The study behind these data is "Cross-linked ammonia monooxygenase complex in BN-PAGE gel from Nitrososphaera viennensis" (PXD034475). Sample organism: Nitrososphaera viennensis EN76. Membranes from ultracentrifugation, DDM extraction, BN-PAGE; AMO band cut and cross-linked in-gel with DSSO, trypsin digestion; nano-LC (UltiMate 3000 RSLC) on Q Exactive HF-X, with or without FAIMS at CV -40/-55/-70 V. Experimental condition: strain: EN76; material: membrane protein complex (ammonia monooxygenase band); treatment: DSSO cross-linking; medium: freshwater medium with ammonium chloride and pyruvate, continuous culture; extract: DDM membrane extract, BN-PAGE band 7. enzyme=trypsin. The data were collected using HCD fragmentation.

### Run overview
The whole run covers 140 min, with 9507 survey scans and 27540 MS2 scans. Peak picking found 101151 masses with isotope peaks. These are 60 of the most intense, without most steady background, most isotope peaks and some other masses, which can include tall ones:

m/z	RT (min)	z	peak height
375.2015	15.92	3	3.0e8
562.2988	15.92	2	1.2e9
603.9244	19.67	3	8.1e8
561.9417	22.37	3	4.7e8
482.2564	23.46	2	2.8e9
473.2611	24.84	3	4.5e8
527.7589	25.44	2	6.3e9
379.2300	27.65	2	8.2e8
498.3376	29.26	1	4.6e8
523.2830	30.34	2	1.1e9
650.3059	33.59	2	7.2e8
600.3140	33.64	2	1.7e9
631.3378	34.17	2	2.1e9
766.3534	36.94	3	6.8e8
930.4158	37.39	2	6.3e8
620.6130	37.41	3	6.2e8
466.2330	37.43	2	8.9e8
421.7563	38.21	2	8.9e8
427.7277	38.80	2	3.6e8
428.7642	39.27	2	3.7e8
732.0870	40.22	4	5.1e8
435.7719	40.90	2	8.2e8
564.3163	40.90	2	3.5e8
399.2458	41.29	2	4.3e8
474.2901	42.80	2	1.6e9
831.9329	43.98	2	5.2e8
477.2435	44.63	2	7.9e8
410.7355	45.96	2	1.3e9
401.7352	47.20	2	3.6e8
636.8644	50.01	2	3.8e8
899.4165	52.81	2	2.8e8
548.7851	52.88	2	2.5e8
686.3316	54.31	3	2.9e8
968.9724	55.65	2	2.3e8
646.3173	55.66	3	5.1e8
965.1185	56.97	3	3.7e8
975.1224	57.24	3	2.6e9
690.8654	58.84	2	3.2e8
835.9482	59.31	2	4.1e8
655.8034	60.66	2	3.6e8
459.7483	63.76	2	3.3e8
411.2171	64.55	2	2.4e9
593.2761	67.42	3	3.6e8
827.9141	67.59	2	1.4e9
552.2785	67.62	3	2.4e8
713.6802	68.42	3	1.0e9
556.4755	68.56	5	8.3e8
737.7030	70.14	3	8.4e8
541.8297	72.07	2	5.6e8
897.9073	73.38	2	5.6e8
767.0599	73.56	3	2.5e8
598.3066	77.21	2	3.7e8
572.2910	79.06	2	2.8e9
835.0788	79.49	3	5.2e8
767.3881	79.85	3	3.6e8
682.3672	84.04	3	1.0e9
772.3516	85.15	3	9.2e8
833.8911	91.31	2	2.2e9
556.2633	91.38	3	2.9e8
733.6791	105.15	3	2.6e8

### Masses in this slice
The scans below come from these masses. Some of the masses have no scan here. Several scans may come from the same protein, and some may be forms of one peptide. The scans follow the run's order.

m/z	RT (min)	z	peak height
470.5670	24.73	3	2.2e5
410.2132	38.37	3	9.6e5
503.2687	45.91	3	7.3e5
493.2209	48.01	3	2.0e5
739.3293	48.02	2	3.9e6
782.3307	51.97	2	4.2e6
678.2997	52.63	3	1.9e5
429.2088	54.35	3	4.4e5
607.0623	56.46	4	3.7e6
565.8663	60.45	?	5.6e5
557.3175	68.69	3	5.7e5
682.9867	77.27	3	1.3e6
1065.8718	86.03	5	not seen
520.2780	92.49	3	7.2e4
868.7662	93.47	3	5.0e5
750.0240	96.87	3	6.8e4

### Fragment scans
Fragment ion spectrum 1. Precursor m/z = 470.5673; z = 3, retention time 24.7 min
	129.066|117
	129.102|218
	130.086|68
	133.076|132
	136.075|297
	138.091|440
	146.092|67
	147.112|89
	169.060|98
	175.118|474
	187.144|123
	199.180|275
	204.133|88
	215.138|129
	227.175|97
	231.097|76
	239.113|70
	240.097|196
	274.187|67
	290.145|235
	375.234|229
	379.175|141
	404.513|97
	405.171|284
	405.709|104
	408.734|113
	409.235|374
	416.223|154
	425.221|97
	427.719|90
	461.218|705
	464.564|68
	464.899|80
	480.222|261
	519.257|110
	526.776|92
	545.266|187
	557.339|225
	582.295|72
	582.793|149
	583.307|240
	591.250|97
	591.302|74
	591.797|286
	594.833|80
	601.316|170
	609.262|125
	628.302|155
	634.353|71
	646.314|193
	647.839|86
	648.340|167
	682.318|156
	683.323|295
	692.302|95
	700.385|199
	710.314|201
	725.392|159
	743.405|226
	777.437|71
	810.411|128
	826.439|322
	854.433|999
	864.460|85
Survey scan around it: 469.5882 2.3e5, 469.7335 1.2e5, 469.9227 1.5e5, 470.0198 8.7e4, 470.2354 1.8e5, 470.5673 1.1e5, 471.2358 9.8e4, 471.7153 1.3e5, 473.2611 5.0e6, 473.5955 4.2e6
Interpreted peaks: 175.118 -> y1+ +R | 379.175 -> y3+ +GM(+15.99) | 480.222 -> y4+ +T | 609.262 -> y5+ +E | 710.314 -> y6+ +T | 601.316 -> b5+ | 700.385 -> b6+ +V | 416.223 -> y4-CH4SO+ | 545.266 -> y5-CH4SO+ | 591.250 -> y5-H2O+ | 646.314 -> y6-CH4SO+ | 692.302 -> y6-H2O+ | 583.307 -> b5-H2O+ | 464.564 -> precursor-H2O+++ | 464.899 -> precursor-NH3+++
Peptide candidates:
- KEELTVTETGM(+15.99)R: firm, 99%

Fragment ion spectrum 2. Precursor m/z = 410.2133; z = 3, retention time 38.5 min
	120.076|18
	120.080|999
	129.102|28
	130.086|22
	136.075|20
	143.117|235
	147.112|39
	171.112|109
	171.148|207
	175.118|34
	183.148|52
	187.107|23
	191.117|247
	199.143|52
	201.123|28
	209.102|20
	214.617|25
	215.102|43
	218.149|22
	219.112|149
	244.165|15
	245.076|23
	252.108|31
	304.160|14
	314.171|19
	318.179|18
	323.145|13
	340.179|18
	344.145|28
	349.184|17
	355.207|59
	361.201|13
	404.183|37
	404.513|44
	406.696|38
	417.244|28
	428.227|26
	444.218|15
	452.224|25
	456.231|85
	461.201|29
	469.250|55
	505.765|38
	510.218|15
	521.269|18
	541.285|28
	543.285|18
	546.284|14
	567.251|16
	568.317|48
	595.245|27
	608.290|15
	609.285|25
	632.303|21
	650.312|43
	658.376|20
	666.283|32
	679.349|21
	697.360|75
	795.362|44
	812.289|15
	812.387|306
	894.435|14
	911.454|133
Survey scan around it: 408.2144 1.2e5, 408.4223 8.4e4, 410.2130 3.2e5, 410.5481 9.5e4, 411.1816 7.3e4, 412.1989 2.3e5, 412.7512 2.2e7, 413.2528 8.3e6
Interpreted peaks: 147.112 -> y1+ +K | 218.149 -> y2+ +A | 355.207 -> y3+ +H | 469.250 -> y4+ +N | 568.317 -> y5+ +V | 697.360 -> y6+ +E | 349.184 -> y6++ | 812.387 -> y7+ +D | 406.696 -> y7++ | 911.454 -> y8+ +V | 456.231 -> y8++ | 505.765 -> y9++ +V | 541.285 -> y10++ +A | 219.112 -> b2+ +FA | 318.179 -> b3+ +V | 417.244 -> b4+ +V | 129.102 -> y1-H2O+ | 130.086 -> y1-NH3+ | 201.123 -> y2-NH3+ | 452.224 -> y4-NH3+ | 679.349 -> y6-H2O+ | 340.179 -> y6-H2O++ | 795.362 -> y7-NH3+ | 894.435 -> y8-NH3+ | 191.117 -> a2+ | 143.117 -> internal AV-CO | 171.112 -> internal AV | 171.148 -> internal VV-CO | 187.107 -> internal VD-CO | 199.143 -> internal VV | 209.102 -> internal HA | 215.102 -> internal VD | 245.076 -> internal DE | 252.108 -> internal NH | 314.171 -> internal VVD | 323.145 -> internal NHA | 344.145 -> internal VDE | 120.080 -> Imm-F
Peptide candidates:
- FAVVDEVNHAK: firm, 99%

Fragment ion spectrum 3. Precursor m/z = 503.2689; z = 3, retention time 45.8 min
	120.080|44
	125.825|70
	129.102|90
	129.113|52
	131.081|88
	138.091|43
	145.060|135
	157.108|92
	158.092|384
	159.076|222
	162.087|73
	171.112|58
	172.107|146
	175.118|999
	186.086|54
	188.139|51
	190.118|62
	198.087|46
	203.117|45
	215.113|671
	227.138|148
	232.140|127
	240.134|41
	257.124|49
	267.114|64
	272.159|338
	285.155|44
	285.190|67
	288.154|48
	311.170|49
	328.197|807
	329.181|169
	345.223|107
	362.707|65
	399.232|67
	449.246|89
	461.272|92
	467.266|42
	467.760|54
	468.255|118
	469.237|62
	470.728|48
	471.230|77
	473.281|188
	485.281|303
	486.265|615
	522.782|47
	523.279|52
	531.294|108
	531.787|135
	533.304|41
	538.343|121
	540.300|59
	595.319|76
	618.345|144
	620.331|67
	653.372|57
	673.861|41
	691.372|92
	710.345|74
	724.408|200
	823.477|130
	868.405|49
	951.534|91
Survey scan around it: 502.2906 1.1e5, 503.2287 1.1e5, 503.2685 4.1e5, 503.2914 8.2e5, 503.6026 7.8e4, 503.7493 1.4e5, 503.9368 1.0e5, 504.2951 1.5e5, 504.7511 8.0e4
Interpreted peaks: 175.118 -> y1+ +R | 538.343 -> y4+ +HII | 653.372 -> y5+ +D | 724.408 -> y6+ +A | 362.707 -> y6++ | 823.477 -> y7+ +V | 951.534 -> y8+ +Q | 540.300 -> y9++ +Q | 618.345 -> y11++ +GV | 145.060 -> b2+ +SG | 157.108 -> y1-H2O+ | 158.092 -> y1-NH3+ | 467.266 -> y8-H2O++ | 467.760 -> y8-NH3++ | 531.294 -> y9-H2O++ | 531.787 -> y9-NH3++ | 673.861 -> y12-NH3++ | 285.155 -> internal QGV | 129.113 -> Imm-R
Peptide candidates:
- SGQGVQQVADHIIR: firm, 99%

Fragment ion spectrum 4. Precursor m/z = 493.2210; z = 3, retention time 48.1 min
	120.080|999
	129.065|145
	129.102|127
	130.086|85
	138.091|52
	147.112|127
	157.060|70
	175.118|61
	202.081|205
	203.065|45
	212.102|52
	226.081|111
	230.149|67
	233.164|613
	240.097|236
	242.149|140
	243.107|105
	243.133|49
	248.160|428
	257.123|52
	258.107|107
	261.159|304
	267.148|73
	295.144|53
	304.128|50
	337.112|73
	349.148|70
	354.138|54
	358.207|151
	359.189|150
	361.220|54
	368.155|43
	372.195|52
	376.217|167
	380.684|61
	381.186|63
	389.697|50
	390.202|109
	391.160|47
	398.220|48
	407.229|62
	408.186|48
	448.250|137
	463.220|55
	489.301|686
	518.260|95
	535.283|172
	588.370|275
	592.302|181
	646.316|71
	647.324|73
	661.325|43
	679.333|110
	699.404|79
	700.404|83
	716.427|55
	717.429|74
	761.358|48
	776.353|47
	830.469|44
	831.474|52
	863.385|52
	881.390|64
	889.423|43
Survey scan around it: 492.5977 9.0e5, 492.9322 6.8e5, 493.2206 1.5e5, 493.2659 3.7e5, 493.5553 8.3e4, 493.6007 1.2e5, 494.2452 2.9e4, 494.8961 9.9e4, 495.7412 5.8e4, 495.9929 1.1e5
Interpreted peaks: 175.118 -> y1+ +R | 361.220 -> y3+ +SV | 448.250 -> y4+ +S | 535.283 -> y5+ +S | 592.302 -> y6+ +G | 679.333 -> y7+ +S | 881.390 -> y9+ +SD | 202.081 -> b2+ +SN | 349.148 -> b3+ +F | 518.260 -> y5-NH3+ | 661.325 -> y7-H2O+ | 776.353 -> y8-H2O+ | 863.385 -> y9-H2O+ | 120.080 -> Imm-F
Peptide candidates:
- SNFFTSDSGSSSVR: firm, 99%
Likely interfering peptide: FLEQQNQVLQTK, charge 3, m/z 492.60; its peaks: 147.112 -> y1+ | 248.160 -> y2+ | 261.159 -> b2+ | 376.217 -> y3+ | 390.202 -> b3+ | 489.301 -> y4+ | 588.370 -> y5+ | 646.316 -> b5+ | 716.427 -> y6+ | 830.469 -> y7+

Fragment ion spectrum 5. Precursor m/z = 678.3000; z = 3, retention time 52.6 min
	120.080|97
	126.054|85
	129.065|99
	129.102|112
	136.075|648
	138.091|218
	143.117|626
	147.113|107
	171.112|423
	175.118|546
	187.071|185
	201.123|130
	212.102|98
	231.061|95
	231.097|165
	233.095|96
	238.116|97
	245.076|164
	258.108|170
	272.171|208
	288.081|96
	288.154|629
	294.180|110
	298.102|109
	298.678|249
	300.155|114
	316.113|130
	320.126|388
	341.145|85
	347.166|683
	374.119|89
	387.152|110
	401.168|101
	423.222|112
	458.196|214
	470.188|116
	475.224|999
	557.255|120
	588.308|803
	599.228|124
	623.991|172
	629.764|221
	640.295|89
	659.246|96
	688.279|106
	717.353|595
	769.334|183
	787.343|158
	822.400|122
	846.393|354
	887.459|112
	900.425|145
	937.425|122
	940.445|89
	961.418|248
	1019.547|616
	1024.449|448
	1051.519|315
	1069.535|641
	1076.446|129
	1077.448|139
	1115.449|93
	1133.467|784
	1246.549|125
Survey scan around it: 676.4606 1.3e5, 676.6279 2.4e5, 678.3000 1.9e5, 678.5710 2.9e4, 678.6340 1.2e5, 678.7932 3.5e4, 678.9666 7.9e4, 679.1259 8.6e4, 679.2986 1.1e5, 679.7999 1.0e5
Interpreted peaks: 175.118 -> y1+ +R | 347.166 -> y3+ +GD | 475.224 -> y4+ +Q | 238.116 -> y4++ | 588.308 -> y5+ +I | 717.353 -> y6+ +E | 846.393 -> y7+ +E | 961.418 -> y8+ +D | 1076.446 -> y9+ +D | 1133.467 -> y10+ +G | 1246.549 -> y11+ +I | 171.112 -> b2+ +AV | 300.155 -> b3+ +E | 557.255 -> b6+ +GEA | 787.343 -> b8+ +TE | 900.425 -> b9+ +I | 458.196 -> y4-NH3+ | 1115.449 -> y10-H2O+ | 640.295 -> b7-H2O+ | 769.334 -> b8-H2O+ | 143.117 -> a2+ | 187.071 -> internal EG | 231.061 -> internal DD | 231.097 -> internal TE | 245.076 -> internal DE | 258.108 -> internal GEA | 288.081 -> internal GDD | 298.102 -> internal EGE-H2O | 316.113 -> internal EGE | 374.119 -> internal DEE | 387.152 -> internal EGEA | 401.168 -> internal IGDD | 1077.448 -> y9+ iso1
Peptide candidates:
- AVEGEATEIGDDEEIQGDR: firm, 99%

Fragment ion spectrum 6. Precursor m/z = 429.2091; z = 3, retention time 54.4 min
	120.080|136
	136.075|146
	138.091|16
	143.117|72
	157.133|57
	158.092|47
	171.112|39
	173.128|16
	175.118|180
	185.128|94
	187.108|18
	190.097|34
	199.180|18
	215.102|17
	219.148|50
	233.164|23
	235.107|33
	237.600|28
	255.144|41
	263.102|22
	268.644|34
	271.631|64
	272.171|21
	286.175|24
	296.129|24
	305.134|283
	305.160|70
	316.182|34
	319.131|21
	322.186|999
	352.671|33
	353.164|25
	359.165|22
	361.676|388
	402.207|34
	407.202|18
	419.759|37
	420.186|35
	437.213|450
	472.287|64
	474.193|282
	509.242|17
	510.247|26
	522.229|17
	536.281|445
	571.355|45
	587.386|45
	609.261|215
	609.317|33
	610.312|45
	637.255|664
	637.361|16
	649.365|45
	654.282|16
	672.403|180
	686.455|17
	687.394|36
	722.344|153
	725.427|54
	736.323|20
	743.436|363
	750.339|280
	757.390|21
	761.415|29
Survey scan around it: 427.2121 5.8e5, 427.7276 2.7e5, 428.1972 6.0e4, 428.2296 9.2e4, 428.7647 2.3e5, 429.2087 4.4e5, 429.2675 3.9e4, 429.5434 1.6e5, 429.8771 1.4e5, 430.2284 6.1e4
Interpreted peaks: 175.118 -> y1+ +R | 322.186 -> y2+ +F | 437.213 -> y3+ +D | 536.281 -> y4+ +V | 268.644 -> y4++ | 649.365 -> y5+ +I | 359.165 -> b3+ +SDR | 474.193 -> b4+ +D | 237.600 -> b4++ | 637.255 -> b5+ +Y | 319.131 -> b5++ | 750.339 -> b6+ +I | 158.092 -> y1-NH3+ | 305.160 -> y2-NH3+ | 420.186 -> y3-NH3+ | 316.182 -> y5-H2O++ | 609.261 -> a5+ | 722.344 -> a6+ | 187.108 -> internal VD-CO | 215.102 -> internal VD | 235.107 -> internal DF-CO | 263.102 -> internal DF | 120.080 -> Imm-F | 136.075 -> Imm-Y
Peptide candidates:
- SDRDYIVDFR: firm, 99%

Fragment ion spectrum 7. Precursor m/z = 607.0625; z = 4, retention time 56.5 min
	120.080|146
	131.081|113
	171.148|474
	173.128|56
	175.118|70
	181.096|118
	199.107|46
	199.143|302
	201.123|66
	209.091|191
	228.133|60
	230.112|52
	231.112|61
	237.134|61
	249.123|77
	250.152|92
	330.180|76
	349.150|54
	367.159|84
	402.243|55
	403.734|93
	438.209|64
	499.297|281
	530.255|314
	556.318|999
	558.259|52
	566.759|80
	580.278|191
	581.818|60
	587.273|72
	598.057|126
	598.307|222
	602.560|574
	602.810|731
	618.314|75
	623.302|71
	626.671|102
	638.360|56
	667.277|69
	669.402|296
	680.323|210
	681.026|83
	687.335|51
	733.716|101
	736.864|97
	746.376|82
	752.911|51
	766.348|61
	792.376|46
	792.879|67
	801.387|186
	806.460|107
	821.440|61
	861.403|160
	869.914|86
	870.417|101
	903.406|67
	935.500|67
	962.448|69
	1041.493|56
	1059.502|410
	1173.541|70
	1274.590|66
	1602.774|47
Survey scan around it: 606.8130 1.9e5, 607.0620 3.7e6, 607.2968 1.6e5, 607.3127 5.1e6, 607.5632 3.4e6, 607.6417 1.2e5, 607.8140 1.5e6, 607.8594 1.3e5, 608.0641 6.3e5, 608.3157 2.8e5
Interpreted peaks: nothing assigned
Peptide candidates: not identified

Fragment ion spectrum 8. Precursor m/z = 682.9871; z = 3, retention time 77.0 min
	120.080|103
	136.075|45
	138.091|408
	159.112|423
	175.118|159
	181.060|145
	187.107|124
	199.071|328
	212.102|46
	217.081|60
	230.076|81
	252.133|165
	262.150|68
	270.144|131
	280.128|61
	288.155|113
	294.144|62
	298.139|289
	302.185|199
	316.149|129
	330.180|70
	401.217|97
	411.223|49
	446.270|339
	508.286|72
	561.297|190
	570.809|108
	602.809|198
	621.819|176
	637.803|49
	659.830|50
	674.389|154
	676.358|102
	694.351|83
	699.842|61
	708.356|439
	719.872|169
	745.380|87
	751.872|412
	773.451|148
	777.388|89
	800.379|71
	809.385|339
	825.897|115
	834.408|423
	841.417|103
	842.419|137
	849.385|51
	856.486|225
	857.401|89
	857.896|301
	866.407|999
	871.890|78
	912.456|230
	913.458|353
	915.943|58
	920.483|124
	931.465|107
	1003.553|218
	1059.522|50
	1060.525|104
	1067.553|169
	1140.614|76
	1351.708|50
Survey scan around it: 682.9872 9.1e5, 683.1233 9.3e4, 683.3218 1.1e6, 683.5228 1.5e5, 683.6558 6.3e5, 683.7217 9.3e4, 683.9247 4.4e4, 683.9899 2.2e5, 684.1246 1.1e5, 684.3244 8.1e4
Interpreted peaks: 175.118 -> y1+ +R | 262.150 -> y2+ +S | 446.270 -> y4+ +AI | 561.297 -> y5+ +D | 773.451 -> y7+ +VL | 920.483 -> y8+ +M(+15.99) | 1067.553 -> y9+ +F | 602.809 -> y10++ +H | 659.830 -> y11++ +N | 708.356 -> y12++ +P | 751.872 -> y13++ +S | 809.385 -> y14++ +D | 866.407 -> y15++ +N | 915.943 -> y16++ +V | 217.081 -> b2+ +(+42.01)-SS | 316.149 -> b3+ +V | 856.486 -> y8-CH4SO+ | 1003.553 -> y9-CH4SO+ | 1140.614 -> y10-CH4SO+ | 570.809 -> y10-CH4SO++ | 1351.708 -> y12-CH4SO+ | 676.358 -> y12-CH4SO++ | 699.842 -> y12-NH3++ | 719.872 -> y13-CH4SO++ | 777.388 -> y14-CH4SO++ | 800.379 -> y14-H2O++ | 834.408 -> y15-CH4SO++ | 857.401 -> y15-H2O++ | 857.896 -> y15-NH3++ | 199.071 -> b2-H2O+ | 298.139 -> b3-H2O+ | 288.155 -> a3+ | 159.112 -> internal SV-CO | 187.107 -> internal SV | 212.102 -> internal PN | 230.076 -> internal ND | 120.080 -> Imm-F
Peptide candidates:
- (+42.01)-SSVNDSPNHFM(+15.99)VLDAISR: firm, 99%

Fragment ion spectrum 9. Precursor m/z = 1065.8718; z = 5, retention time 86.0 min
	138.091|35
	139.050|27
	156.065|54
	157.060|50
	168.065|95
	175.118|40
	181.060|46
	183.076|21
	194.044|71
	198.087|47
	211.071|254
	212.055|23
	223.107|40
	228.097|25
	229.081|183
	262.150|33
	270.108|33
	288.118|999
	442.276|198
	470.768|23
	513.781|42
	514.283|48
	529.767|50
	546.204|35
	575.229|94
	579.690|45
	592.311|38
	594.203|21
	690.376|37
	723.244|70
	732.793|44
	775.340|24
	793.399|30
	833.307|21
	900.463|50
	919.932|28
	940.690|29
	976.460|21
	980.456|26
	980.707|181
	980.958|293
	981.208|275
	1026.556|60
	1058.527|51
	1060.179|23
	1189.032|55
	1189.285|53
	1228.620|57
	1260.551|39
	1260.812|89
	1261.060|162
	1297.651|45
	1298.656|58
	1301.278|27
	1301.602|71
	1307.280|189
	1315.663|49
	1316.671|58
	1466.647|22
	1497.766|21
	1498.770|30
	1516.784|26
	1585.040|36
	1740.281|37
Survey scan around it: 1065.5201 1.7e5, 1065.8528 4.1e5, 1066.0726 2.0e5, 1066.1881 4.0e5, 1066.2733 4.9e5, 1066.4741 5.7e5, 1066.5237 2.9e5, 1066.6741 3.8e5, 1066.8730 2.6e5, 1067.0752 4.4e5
Interpreted peaks: nothing assigned
Peptide candidates: none found

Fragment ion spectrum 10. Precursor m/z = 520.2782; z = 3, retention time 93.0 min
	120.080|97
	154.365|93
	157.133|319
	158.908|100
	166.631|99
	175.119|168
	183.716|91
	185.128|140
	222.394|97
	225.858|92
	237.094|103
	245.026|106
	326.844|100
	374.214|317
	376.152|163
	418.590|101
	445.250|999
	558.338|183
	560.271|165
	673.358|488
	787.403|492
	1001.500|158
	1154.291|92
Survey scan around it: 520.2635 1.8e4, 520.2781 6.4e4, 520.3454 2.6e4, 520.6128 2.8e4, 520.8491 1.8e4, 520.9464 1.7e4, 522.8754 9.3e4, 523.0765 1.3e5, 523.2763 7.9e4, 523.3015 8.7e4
Interpreted peaks: 175.119 -> y1+ +R | 374.214 -> y3+ +AQ | 445.250 -> y4+ +A | 558.338 -> y5+ +L | 787.403 -> y7+ +ND | 185.128 -> b2+ +AL | 560.271 -> b5+ +VEM(+15.99) | 673.358 -> b6+ +I | 1001.500 -> b9+ +VND | 157.133 -> a2+ | 376.152 -> internal VEM(+15.99)
Peptide candidates:
- ALVEM(+15.99)IVNDLAAQR: firm, 99%

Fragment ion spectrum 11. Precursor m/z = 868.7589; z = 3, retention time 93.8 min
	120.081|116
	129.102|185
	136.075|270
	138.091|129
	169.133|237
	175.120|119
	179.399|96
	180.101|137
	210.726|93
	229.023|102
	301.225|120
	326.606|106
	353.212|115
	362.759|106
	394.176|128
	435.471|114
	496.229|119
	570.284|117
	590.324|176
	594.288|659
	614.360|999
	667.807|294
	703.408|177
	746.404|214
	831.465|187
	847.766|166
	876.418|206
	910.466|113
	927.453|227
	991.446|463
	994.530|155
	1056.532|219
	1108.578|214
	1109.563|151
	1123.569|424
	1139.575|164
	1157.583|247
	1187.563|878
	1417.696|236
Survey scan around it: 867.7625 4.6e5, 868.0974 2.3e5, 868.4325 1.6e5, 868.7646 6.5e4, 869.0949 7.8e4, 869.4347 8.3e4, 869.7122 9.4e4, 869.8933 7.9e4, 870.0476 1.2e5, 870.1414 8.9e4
Interpreted peaks: 175.120 -> y1+ +R | 614.360 -> y6+ | 876.418 -> y8+ +M(+15.99)D | 991.446 -> y9+ +D | 496.229 -> y9++ | 1187.563 -> y11+ +PV | 594.288 -> y11++ | 667.807 -> y12++ +M(+15.99) | 746.404 -> b6+ | 1056.532 -> b8+ +YF | 1157.583 -> b9+ +T | 1417.696 -> b11+ +IM(+15.99) | 927.453 -> y9-CH4SO+ | 1123.569 -> y11-CH4SO+ | 1139.575 -> b9-H2O+ | 570.284 -> b9-H2O++ | 120.081 -> Imm-F | 136.075 -> Imm-Y
Peptide candidates:
- IDKFLEYFTIM(+15.99)PVDM(+15.99)DPSGVVR: good, 90%

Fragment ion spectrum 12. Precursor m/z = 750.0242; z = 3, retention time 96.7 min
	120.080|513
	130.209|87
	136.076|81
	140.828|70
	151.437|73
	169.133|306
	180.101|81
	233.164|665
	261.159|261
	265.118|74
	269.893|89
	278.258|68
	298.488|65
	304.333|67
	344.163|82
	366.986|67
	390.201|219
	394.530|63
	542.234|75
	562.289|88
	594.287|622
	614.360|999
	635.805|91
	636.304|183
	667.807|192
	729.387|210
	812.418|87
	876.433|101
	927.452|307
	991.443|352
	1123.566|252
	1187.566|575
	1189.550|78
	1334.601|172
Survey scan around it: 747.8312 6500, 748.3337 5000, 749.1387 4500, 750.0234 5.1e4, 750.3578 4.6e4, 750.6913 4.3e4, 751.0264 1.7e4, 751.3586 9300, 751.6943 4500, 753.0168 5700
Against scan 11, this peptide measures about 356.20 Da lighter. The peaks in common include scan 11's y6+, y9+, y11+, y11++ and y12++. Moved by the same mass: that scan's b6+ to 390.201 (b3+ here).
Interpreted peaks: 614.360 -> y6+ | 729.387 -> y7+ +D | 991.443 -> y9+ +DM(+15.99) | 1187.566 -> y11+ +PV | 594.287 -> y11++ | 1334.601 -> y12+ +M(+15.99) | 667.807 -> y12++ | 261.159 -> b2+ +FL | 390.201 -> b3+ +E | 812.418 -> y8-CH4SO+ | 927.452 -> y9-CH4SO+ | 1123.566 -> y11-CH4SO+ | 562.289 -> y11-CH4SO++ | 635.805 -> y12-CH4SO++ | 233.164 -> a2+ | 344.163 -> internal M(+15.99)PV | 120.080 -> Imm-F | 136.076 -> Imm-Y
Peptide candidates:
- FLEYFTIM(+15.99)PVDM(+15.99)DPSGVVR: good, 90%

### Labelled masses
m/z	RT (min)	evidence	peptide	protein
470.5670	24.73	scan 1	KEELTVTETGM(+15.99)R	Uncharacterized protein (A0A060HLJ3)
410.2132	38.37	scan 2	FAVVDEVNHAK	appB
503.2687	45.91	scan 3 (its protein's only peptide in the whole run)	SGQGVQQVADHIIR	ureG (rests on one peptide)
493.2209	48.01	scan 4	SNFFTSDSGSSSVR	appB
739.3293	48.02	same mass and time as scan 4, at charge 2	SNFFTSDSGSSSVR	appB
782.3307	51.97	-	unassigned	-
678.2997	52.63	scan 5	AVEGEATEIGDDEEIQGDR	DEAD/DEAH box helicase domain-containing protein (A0A060HKF4)
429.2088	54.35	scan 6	SDRDYIVDFR	DEAD/DEAH box helicase domain-containing protein (A0A060HKF4)
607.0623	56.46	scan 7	unassigned	-
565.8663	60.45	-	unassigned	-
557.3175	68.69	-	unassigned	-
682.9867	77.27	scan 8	(+42.01)-SSVNDSPNHFM(+15.99)VLDAISR	Uncharacterized protein (A0A060HLJ3)
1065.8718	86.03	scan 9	unassigned	-
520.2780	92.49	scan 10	ALVEM(+15.99)IVNDLAAQR	Uncharacterized protein (A0A060HLJ3)
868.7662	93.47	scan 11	IDKFLEYFTIM(+15.99)PVDM(+15.99)DPSGVVR	DUF1512 domain-containing protein (A0A060HP75)
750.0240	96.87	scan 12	FLEYFTIM(+15.99)PVDM(+15.99)DPSGVVR	DUF1512 domain-containing protein (A0A060HP75)

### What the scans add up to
- Scans 1, 8 and 10: 3 peptides of Uncharacterized protein (NVIE_020970, A0A060HLJ3). These scans cover residues 2-19, 36-49 and 64-75 of its 190 residues.
- Scans 2 and 4: 2 peptides of Peptide/opine/nickel ABC uptake transporter, permease protein (appB, A0A060HH10). These scans cover residues 45-55 and 106-119 of its 349 residues.
- Scans 5 and 6: 2 peptides of DEAD/DEAH box helicase domain-containing protein (NVIE_015100, A0A060HKF4). These scans cover residues 124-133 and 860-878 of its 881 residues.
- Scans 11 and 12: 2 peptides of DUF1512 domain-containing protein (NVIE_007830, A0A060HP75). These scans cover residues 103-124 of its 393 residues.